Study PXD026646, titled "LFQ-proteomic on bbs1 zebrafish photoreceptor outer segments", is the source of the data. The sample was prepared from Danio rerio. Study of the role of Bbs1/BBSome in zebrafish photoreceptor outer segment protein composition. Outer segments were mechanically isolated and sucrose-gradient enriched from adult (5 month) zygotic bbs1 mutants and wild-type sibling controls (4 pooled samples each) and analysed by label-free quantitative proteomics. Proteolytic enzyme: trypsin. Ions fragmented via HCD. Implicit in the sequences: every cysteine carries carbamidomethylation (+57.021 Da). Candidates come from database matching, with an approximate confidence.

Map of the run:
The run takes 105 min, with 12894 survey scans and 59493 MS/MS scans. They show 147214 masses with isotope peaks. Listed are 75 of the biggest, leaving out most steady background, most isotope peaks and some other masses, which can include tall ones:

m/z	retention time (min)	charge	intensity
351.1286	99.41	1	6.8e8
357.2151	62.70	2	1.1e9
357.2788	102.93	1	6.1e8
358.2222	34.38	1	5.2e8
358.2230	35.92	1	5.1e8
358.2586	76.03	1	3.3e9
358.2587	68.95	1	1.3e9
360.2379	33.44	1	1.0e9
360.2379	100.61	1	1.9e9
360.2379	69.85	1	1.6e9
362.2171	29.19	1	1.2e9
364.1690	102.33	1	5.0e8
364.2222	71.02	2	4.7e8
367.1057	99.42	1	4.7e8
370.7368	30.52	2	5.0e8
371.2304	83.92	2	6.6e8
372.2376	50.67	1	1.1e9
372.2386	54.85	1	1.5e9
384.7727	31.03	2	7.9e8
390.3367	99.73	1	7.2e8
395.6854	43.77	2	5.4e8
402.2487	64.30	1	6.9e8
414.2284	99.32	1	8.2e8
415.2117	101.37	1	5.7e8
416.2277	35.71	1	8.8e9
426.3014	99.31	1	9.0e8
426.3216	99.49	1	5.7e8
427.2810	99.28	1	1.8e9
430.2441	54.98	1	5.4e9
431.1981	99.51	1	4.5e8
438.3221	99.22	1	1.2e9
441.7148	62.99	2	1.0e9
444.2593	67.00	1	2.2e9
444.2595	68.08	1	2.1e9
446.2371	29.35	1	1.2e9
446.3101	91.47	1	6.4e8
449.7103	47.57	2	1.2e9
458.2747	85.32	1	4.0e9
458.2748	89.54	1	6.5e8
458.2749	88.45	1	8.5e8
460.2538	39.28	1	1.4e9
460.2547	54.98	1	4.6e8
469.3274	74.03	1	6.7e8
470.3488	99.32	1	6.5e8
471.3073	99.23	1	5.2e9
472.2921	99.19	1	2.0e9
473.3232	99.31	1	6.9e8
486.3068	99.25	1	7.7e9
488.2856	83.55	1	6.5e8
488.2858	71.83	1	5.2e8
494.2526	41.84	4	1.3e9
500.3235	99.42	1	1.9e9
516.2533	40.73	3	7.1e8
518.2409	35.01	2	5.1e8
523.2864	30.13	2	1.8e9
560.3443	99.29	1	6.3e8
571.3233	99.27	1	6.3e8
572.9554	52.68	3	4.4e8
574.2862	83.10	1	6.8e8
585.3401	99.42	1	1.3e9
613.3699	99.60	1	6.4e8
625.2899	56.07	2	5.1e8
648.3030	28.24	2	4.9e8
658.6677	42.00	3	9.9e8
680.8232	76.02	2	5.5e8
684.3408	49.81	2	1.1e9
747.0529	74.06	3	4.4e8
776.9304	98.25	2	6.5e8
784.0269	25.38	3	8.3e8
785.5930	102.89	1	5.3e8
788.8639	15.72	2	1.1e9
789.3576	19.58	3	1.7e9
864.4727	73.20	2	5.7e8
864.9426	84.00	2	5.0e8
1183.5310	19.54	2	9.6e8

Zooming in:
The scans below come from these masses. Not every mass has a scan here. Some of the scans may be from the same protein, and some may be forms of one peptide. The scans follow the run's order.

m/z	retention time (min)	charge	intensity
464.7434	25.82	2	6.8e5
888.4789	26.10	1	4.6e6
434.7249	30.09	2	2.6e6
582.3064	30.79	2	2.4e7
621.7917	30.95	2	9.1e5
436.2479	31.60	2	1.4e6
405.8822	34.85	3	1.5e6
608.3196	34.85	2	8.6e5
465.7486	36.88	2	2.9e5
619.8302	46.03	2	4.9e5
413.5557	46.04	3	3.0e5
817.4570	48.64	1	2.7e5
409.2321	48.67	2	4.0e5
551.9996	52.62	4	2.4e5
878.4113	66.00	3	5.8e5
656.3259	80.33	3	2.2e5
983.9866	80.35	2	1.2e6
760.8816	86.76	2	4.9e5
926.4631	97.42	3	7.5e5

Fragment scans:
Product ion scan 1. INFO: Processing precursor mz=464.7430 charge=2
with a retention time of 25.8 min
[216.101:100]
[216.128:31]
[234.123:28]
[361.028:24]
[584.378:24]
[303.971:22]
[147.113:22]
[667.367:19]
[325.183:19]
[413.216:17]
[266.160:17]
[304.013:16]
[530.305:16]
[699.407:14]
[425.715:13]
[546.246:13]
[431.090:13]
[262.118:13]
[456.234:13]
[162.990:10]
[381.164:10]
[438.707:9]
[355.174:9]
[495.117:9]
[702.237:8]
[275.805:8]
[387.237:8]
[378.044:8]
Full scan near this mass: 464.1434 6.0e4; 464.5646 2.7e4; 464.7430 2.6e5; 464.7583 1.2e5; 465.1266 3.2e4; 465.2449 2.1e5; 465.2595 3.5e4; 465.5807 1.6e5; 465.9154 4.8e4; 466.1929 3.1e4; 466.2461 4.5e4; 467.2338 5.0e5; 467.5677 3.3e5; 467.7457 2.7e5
Putative IDs:
1. NFHFVHK [95%]
Protein: Delta-1-pyrroline-5-carboxylate dehydrogenase, mitochondrial (aldh4a1, Q7SY23)
Matched peaks:
| m/z | ion |
|---|---|
| 234.123 | a2 |
| 147.113 | y1 |
| 667.367 | y5 |
| 266.160 | y2-H2O |
| 530.305 | y4 |
| 546.246 | b4 |
| 262.118 | b2 |
| 456.234 | prec-NH3++ |
| 381.164 | b3-H2O |

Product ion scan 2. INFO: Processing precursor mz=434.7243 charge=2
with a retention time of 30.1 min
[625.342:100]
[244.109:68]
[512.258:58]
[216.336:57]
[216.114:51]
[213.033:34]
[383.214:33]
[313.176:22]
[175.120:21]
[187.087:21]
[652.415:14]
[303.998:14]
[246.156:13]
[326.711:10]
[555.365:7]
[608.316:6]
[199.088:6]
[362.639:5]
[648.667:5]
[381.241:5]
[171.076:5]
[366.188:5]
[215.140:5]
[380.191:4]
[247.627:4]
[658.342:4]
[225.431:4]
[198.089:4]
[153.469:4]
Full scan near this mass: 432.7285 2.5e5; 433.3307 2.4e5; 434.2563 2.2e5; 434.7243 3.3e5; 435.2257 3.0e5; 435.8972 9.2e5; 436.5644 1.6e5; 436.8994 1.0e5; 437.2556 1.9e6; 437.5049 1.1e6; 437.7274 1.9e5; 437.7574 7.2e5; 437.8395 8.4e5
Putative IDs:
1. GWLEHAR [98%]
Protein: Delta-1-pyrroline-5-carboxylate dehydrogenase, mitochondrial (aldh4a1, Q7SY23)
Matched peaks:
| m/z | ion |
|---|---|
| 625.342 | y5 |
| 244.109 | b2 |
| 512.258 | y4 |
| 216.114 | a2 |
| 383.214 | y3 |
| 313.176 | y5++ |
| 175.120 | y1 |
| 246.156 | y2 |
| 608.316 | y5-NH3 |
| 366.188 | y3-NH3 |
| 380.191 | int LEH |
| 247.627 | y4-H2O++ |

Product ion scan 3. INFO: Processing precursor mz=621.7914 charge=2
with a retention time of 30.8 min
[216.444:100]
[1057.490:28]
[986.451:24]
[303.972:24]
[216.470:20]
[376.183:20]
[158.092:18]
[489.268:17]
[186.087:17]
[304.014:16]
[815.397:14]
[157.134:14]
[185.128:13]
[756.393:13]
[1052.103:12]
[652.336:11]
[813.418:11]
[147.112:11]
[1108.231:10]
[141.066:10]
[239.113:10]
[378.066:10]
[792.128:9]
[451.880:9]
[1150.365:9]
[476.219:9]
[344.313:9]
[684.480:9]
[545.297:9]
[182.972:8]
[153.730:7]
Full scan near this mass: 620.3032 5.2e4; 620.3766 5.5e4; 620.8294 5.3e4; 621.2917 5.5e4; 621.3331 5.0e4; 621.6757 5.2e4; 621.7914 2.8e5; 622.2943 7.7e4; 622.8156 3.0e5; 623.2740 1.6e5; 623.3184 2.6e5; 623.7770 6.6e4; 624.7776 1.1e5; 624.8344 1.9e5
Putative IDs:
1. NAAGNYYINDK [99%]
Protein: Delta-1-pyrroline-5-carboxylate dehydrogenase, mitochondrial (aldh4a1, Q7SY23)
Matched peaks:
| m/z | ion |
|---|---|
| 1057.490 | y9 |
| 986.451 | y8 |
| 376.183 | y3 |
| 158.092 | a2 |
| 489.268 | y4 |
| 186.087 | b2 |
| 815.397 | y6 |
| 652.336 | y5 |
| 147.112 | y1 |
| 239.113 | b3-H2O |

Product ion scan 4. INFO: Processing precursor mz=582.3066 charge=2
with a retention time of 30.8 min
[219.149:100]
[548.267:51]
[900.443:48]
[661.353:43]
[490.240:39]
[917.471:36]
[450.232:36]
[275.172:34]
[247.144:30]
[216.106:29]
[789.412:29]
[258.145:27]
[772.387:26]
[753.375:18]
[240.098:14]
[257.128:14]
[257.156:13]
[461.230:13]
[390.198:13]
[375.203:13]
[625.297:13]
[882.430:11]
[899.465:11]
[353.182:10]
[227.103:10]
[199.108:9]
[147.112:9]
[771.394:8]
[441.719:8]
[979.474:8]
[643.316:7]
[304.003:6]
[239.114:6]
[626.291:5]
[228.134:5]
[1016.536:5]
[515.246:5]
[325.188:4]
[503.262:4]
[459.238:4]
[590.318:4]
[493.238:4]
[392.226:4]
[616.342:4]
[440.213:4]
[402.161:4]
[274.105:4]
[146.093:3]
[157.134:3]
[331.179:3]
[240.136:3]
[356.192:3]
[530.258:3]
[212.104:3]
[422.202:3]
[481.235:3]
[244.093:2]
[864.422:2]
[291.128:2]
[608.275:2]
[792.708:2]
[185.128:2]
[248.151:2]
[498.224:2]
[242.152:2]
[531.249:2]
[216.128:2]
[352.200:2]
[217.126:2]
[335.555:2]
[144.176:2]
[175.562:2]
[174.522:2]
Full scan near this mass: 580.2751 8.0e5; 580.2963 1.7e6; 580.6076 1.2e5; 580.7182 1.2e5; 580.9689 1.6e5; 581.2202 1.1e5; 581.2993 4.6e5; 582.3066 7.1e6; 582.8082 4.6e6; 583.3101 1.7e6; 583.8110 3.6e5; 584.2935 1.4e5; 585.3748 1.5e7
Putative IDs:
1. FVQQLSADQK [99%]
Protein: Cytochrome c oxidase subunit 4 (cox4i1, Q6TNV0)
Matched peaks:
| m/z | ion |
|---|---|
| 219.149 | a2 |
| 548.267 | y5 |
| 900.443 | y8-NH3 |
| 661.353 | y6 |
| 917.471 | y8 |
| 450.232 | y8-H2O++ |
| 275.172 | y2 |
| 247.144 | b2 |
| 789.412 | y7 |
| 258.145 | y2-NH3 |
| 772.387 | y7-NH3 |
| 461.230 | y4 |
| 390.198 | y3 |
| 375.203 | b3 |
| 899.465 | y8-H2O |
| 147.112 | y1 |
| 771.394 | y7-H2O |
| 228.134 | int VQ |
| 1016.536 | y9 |
| 503.262 | b4 |
| 459.238 | y8++ |
| 616.342 | b5 |
| 402.161 | int SADQ |
| 274.105 | int SAD |
| 331.179 | y6++ |
| 356.192 | int VQQ |
| 530.258 | y5-H2O |
| 244.093 | int DQ |
| 242.152 | int QL |

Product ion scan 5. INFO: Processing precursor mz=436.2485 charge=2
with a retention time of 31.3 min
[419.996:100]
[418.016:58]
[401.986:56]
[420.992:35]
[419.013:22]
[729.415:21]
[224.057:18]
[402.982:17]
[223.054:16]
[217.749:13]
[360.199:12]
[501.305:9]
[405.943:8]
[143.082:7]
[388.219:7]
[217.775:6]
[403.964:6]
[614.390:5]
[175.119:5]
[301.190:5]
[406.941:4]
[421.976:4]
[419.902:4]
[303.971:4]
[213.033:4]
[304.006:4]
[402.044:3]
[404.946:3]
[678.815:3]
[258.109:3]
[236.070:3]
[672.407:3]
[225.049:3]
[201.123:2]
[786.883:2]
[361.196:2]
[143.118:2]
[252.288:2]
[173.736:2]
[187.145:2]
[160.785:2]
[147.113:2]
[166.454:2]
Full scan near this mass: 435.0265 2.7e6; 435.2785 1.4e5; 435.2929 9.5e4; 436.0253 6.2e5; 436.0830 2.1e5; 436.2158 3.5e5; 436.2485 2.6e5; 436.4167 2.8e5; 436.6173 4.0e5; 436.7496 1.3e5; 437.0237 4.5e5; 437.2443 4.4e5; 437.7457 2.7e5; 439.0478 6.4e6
Putative IDs:
1. AADIISGPK [90%]
Protein: Delta-1-pyrroline-5-carboxylate dehydrogenase, mitochondrial (aldh4a1, Q7SY23)
Matched peaks:
| m/z | ion |
|---|---|
| 729.415 | y7 |
| 501.305 | y5 |
| 143.082 | b2 |
| 388.219 | y4 |
| 614.390 | y6 |
| 301.190 | y3 |
| 258.109 | b3 |
| 147.113 | y1 |

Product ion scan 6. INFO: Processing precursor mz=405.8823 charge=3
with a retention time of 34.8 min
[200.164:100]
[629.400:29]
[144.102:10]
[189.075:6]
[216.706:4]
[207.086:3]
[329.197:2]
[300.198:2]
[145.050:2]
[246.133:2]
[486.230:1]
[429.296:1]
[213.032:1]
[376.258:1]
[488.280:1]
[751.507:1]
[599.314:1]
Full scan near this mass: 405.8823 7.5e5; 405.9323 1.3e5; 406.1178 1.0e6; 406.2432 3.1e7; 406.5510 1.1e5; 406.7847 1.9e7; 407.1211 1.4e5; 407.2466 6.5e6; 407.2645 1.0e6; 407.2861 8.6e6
Putative IDs:
1. ERAELEEALR [90%]
Protein: Delta-1-pyrroline-5-carboxylate dehydrogenase, mitochondrial (aldh4a1, Q7SY23)
Matched peaks:
| m/z | ion |
|---|---|
| 329.197 | a3 |
| 486.230 | b4 |
| 488.280 | y4 |
| 599.314 | b5 |

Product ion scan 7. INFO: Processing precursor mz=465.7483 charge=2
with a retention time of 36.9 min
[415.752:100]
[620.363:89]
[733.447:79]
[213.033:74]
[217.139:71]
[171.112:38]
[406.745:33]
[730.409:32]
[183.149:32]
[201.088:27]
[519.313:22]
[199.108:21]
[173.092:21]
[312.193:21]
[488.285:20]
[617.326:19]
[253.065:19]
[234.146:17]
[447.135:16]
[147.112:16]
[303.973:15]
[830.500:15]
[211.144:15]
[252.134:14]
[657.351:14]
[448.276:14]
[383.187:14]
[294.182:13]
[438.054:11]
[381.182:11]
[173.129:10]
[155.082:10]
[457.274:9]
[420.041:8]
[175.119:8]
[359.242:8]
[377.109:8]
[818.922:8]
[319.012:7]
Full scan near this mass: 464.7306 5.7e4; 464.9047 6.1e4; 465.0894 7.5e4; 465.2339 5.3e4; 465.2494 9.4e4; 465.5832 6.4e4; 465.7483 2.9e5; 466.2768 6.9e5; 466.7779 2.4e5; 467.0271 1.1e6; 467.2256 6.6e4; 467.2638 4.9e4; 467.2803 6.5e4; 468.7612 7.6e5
Putative IDs:
1. AELEEALR [90%]
Protein: Delta-1-pyrroline-5-carboxylate dehydrogenase, mitochondrial (aldh4a1, Q7SY23)
Matched peaks:
| m/z | ion |
|---|---|
| 730.409 | y6 |
| 201.088 | b2 |
| 173.092 | a2 |
| 488.285 | y4 |
| 617.326 | y5 |
| 175.119 | y1 |
| 359.242 | y3 |

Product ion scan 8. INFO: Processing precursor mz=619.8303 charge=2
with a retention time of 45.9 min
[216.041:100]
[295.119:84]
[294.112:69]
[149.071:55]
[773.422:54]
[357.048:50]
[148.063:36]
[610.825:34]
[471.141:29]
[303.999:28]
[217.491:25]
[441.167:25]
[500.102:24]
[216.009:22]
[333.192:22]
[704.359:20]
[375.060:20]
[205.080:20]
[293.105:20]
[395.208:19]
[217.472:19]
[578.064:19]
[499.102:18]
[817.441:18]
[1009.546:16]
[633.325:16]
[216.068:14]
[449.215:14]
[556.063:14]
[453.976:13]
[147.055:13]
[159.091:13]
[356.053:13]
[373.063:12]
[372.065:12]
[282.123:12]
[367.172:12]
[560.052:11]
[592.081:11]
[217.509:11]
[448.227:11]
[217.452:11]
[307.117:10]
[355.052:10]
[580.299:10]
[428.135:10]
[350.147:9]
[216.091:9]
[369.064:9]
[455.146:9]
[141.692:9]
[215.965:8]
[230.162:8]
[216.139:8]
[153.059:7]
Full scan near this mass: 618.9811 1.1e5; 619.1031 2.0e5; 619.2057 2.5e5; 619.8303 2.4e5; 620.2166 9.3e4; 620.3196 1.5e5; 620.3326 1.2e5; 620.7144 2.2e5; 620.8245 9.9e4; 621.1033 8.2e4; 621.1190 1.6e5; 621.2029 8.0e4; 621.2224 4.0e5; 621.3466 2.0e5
Putative IDs:
1. QTHVPLTEWK [90%]
Protein: Delta-1-pyrroline-5-carboxylate dehydrogenase, mitochondrial (aldh4a1, Q7SY23)
Matched peaks:
| m/z | ion |
|---|---|
| 773.422 | y6 |
| 610.825 | prec-H2O++ |
| 333.192 | y2 |
| 1009.546 | y8 |
| 449.215 | b4-NH3 |
| 159.091 | imm. W |
| 367.172 | b3 |
| 448.227 | b4-H2O |
| 350.147 | b3-NH3 |

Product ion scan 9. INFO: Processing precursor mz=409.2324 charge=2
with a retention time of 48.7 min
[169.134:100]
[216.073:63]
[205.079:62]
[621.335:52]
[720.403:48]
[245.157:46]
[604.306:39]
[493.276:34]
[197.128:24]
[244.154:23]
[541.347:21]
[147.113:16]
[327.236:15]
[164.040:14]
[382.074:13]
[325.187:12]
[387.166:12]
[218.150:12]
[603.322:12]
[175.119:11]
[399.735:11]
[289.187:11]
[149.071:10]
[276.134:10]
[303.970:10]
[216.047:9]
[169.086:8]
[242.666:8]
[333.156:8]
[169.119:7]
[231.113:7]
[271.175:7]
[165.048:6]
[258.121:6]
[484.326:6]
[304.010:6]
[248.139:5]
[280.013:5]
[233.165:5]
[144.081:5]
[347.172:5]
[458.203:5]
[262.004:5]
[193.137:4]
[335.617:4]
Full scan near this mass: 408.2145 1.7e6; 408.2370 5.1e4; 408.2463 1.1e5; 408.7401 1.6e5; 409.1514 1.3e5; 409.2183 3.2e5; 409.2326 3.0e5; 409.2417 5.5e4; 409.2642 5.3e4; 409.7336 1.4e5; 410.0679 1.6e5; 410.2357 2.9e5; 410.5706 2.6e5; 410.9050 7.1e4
Putative IDs:
1. PVQGFAAK [99%]
Protein: Cytochrome c oxidase subunit 4 (cox4i1, Q6TNV0)
Matched peaks:
| m/z | ion |
|---|---|
| 169.134 | a2 |
| 621.335 | y6 |
| 720.403 | y7 |
| 604.306 | y6-NH3 |
| 493.276 | y5 |
| 197.128 | b2 |
| 147.113 | y1 |
| 325.187 | b3 |
| 218.150 | y2 |
| 289.187 | y3 |
| 276.134 | int GFA |
| 333.156 | int QGF |
| 271.175 | y3-H2O |
| 347.172 | int GFAA |

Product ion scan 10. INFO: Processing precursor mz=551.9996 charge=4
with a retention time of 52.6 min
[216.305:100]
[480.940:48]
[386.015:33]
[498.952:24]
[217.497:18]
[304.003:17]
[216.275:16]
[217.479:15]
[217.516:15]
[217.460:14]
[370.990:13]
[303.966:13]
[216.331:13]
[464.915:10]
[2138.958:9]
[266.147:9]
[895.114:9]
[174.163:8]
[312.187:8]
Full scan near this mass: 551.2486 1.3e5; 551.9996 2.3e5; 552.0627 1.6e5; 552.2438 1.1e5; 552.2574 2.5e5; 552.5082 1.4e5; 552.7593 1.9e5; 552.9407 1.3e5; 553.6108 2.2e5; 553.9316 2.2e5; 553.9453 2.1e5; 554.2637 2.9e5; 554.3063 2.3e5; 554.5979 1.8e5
Putative IDs: none found

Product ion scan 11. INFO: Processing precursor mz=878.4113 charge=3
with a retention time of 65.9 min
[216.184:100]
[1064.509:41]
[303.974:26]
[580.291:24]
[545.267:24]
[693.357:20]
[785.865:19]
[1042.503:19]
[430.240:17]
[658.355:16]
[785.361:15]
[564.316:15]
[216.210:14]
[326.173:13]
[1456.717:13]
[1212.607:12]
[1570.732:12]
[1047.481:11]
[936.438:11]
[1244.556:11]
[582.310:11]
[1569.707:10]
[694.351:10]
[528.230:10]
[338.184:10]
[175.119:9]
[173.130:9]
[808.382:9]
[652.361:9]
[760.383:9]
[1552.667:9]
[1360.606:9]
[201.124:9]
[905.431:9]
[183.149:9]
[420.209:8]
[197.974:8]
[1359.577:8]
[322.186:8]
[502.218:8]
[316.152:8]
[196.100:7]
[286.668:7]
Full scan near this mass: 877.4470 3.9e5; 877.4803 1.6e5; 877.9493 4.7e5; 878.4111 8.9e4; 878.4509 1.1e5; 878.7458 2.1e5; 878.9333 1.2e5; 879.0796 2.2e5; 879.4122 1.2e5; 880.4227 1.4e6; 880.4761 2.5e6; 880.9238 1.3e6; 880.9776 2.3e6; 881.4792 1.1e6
Putative IDs:
1. HAIELEDQQPLDSDGSTNTMLYR [99%]
Protein: Delta-1-pyrroline-5-carboxylate dehydrogenase, mitochondrial (aldh4a1, Q7SY23)
Matched peaks:
| m/z | ion |
|---|---|
| 1064.509 | b9 |
| 693.357 | b6 |
| 785.865 | y14++ M+1 |
| 1042.503 | y9 |
| 785.361 | y14++ |
| 564.316 | b5 |
| 326.173 | int PLD |
| 1047.481 | b9-NH3 |
| 936.438 | b8 |
| 1244.556 | y11 |
| 582.310 | y4 |
| 1569.707 | y14 |
| 528.230 | int PLDSD |
| 338.184 | y2 |
| 175.119 | y1 |
| 808.382 | b7 |
| 1552.667 | y14-NH3 |
| 1359.577 | y12 |
| 322.186 | b3 |
| 316.152 | int LDS |

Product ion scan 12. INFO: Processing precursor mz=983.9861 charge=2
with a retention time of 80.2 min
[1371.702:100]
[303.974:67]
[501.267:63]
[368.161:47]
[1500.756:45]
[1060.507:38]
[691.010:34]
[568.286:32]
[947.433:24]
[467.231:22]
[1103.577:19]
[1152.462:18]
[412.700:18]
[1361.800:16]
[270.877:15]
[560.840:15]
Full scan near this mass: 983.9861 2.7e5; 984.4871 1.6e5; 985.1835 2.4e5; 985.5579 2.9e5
Putative IDs:
1. GYFVEPTIIETTDPQEK [90%]
Protein: Delta-1-pyrroline-5-carboxylate dehydrogenase, mitochondrial (aldh4a1, Q7SY23)
Matched peaks:
| m/z | ion |
|---|---|
| 1371.702 | y12 |
| 501.267 | y4 |
| 368.161 | b3 |
| 1500.756 | y13 |
| 1060.507 | y9 |
| 947.433 | y8 |
| 467.231 | b4 |

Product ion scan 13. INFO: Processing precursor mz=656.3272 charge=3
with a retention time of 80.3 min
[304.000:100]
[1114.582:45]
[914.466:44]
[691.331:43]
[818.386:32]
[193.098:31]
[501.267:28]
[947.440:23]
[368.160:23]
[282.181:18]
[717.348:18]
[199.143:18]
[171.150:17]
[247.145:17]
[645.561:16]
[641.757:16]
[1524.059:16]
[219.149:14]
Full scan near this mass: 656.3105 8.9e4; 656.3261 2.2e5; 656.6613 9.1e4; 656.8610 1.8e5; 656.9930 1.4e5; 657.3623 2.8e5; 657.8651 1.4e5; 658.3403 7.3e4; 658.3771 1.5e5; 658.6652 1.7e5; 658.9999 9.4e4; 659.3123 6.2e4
Same neutral mass as scan 12, in a different charge state and at about the same time. Shared peaks include that scan's b3, y4 and y8.
Putative IDs:
1. GYFVEPTIIETTDPQEK [90%]
Protein: Delta-1-pyrroline-5-carboxylate dehydrogenase, mitochondrial (aldh4a1, Q7SY23)
Matched peaks:
| m/z | ion |
|---|---|
| 818.386 | y7 |
| 193.098 | a2 |
| 501.267 | y4 |
| 947.440 | y8 |
| 368.160 | b3 |
| 717.348 | y6 |

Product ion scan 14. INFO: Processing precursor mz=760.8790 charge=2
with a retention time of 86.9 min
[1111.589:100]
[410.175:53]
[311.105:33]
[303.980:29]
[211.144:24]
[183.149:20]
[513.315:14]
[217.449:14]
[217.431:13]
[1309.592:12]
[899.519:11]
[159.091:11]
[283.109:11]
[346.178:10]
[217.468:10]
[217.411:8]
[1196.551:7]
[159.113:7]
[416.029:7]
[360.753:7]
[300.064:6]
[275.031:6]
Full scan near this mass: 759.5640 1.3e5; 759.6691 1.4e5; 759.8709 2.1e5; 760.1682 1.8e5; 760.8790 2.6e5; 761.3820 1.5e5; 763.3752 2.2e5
Putative IDs:
1. M[Oxidation]YVPDSLWPQIR [90%]
Protein: Delta-1-pyrroline-5-carboxylate dehydrogenase, mitochondrial (aldh4a1, Q7SY23)
Matched peaks:
| m/z | ion |
|---|---|
| 1111.589 | y9 |
| 410.175 | b3 |
| 311.105 | b2 |
| 513.315 | y4 |
| 899.519 | y7 |
| 159.091 | imm. W |
| 283.109 | a2 |
| 346.178 | b3-CH4SO |

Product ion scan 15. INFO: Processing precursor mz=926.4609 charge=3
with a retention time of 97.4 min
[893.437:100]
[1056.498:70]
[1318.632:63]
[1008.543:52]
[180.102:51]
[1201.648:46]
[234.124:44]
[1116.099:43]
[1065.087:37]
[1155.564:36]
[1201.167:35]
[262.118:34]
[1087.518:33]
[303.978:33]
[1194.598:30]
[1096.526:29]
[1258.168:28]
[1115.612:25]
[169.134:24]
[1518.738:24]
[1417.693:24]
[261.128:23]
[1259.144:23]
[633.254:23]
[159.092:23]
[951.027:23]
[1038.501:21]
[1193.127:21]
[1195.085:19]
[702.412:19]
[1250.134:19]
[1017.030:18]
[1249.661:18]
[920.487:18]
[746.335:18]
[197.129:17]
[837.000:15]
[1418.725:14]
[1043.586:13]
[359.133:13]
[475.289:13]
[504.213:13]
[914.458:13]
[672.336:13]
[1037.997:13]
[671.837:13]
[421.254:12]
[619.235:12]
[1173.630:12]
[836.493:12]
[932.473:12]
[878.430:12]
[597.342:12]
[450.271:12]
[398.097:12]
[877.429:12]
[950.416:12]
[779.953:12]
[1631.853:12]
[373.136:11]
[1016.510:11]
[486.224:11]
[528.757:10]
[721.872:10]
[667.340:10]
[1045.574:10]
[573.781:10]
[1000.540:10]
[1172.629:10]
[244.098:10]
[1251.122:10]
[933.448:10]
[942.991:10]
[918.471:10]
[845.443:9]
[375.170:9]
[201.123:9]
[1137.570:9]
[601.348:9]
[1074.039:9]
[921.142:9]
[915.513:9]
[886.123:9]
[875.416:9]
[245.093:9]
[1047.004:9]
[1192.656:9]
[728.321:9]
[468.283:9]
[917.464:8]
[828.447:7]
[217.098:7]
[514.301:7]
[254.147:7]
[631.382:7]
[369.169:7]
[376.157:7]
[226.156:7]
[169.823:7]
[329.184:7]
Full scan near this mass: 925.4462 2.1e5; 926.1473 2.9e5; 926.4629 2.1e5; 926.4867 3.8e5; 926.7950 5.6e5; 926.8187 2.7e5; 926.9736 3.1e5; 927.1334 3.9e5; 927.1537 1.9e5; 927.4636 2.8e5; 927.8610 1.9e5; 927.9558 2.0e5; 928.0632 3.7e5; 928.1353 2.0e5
Putative IDs:
1. IM[Oxidation]NEEIFGPVLTVYVYPENDYKK [99%]
Protein: Delta-1-pyrroline-5-carboxylate dehydrogenase, mitochondrial (aldh4a1, Q7SY23)
Matched peaks:
| m/z | ion |
|---|---|
| 893.437 | y7 |
| 1056.498 | y8 |
| 1318.632 | y10 |
| 1155.564 | y9 |
| 1518.738 | y12 |
| 1417.693 | y11 |
| 261.128 | b2 |
| 1259.144 | y21++ |
| 633.254 | b5 |
| 1038.501 | y8-H2O |
| 1193.127 | y20-H2O++ |
| 1250.134 | y21-H2O++ |
| 746.335 | b6 |
| 197.129 | b2-CH4SO |
| 504.213 | b4 |
| 619.235 | int PENDY |
| 950.416 | b8 |
| 1631.853 | y13 |
| 373.136 | int NEE |
| 1016.510 | y17++ |
| 528.757 | y8++ |
| 667.340 | y5 |
| 942.991 | y16++ |
| 375.170 | b3 |
| 1137.570 | y19++ |
| 875.416 | y7-H2O |
| 728.321 | b6-H2O |
Apparently also in the isolation window: LGIHPSSFNGWILGEHGDSSVPVWSGANVAGVSLQK, charge 4, m/z 926.47; its peaks: b4 421.254, y4 475.289, y7 702.412, y11 1043.586

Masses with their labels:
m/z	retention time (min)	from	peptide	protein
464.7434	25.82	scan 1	NFHFVHK	aldh4a1
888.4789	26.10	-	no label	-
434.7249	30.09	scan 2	GWLEHAR	aldh4a1
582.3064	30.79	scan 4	FVQQLSADQK	cox4i1
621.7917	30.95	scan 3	NAAGNYYINDK	aldh4a1
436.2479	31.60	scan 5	AADIISGPK	aldh4a1
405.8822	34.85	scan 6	ERAELEEALR	aldh4a1
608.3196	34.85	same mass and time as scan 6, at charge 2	ERAELEEALR	aldh4a1
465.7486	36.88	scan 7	AELEEALR	aldh4a1
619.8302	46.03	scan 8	QTHVPLTEWK	aldh4a1
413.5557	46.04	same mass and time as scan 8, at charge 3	QTHVPLTEWK	aldh4a1
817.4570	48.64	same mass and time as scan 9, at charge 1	PVQGFAAK	cox4i1
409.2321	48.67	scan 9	PVQGFAAK	cox4i1
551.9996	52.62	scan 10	no label	-
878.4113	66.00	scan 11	HAIELEDQQPLDSDGSTNTMLYR	aldh4a1
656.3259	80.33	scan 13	GYFVEPTIIETTDPQEK	aldh4a1
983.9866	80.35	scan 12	GYFVEPTIIETTDPQEK	aldh4a1
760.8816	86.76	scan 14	M[Oxidation]YVPDSLWPQIR	aldh4a1
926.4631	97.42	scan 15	IM[Oxidation]NEEIFGPVLTVYVYPENDYKK	aldh4a1

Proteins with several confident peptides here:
- Scans 1, 2, 3, 5, 6, 7, 8, 11, 12, 13, 14 and 15: 11 peptides of Delta-1-pyrroline-5-carboxylate dehydrogenase, mitochondrial (aldh4a1, Q7SY23). These scans cover residues 39-48, 124-132, 169-191, 312-318, 347-358, 395-401, 419-458, 492-502 and 542-551 of its 556 residues.
- Scans 4 and 9: 2 peptides of Cytochrome c oxidase subunit 4 (cox4i1, Q6TNV0). These scans cover residues 51-60 and 152-159 of its 169 residues.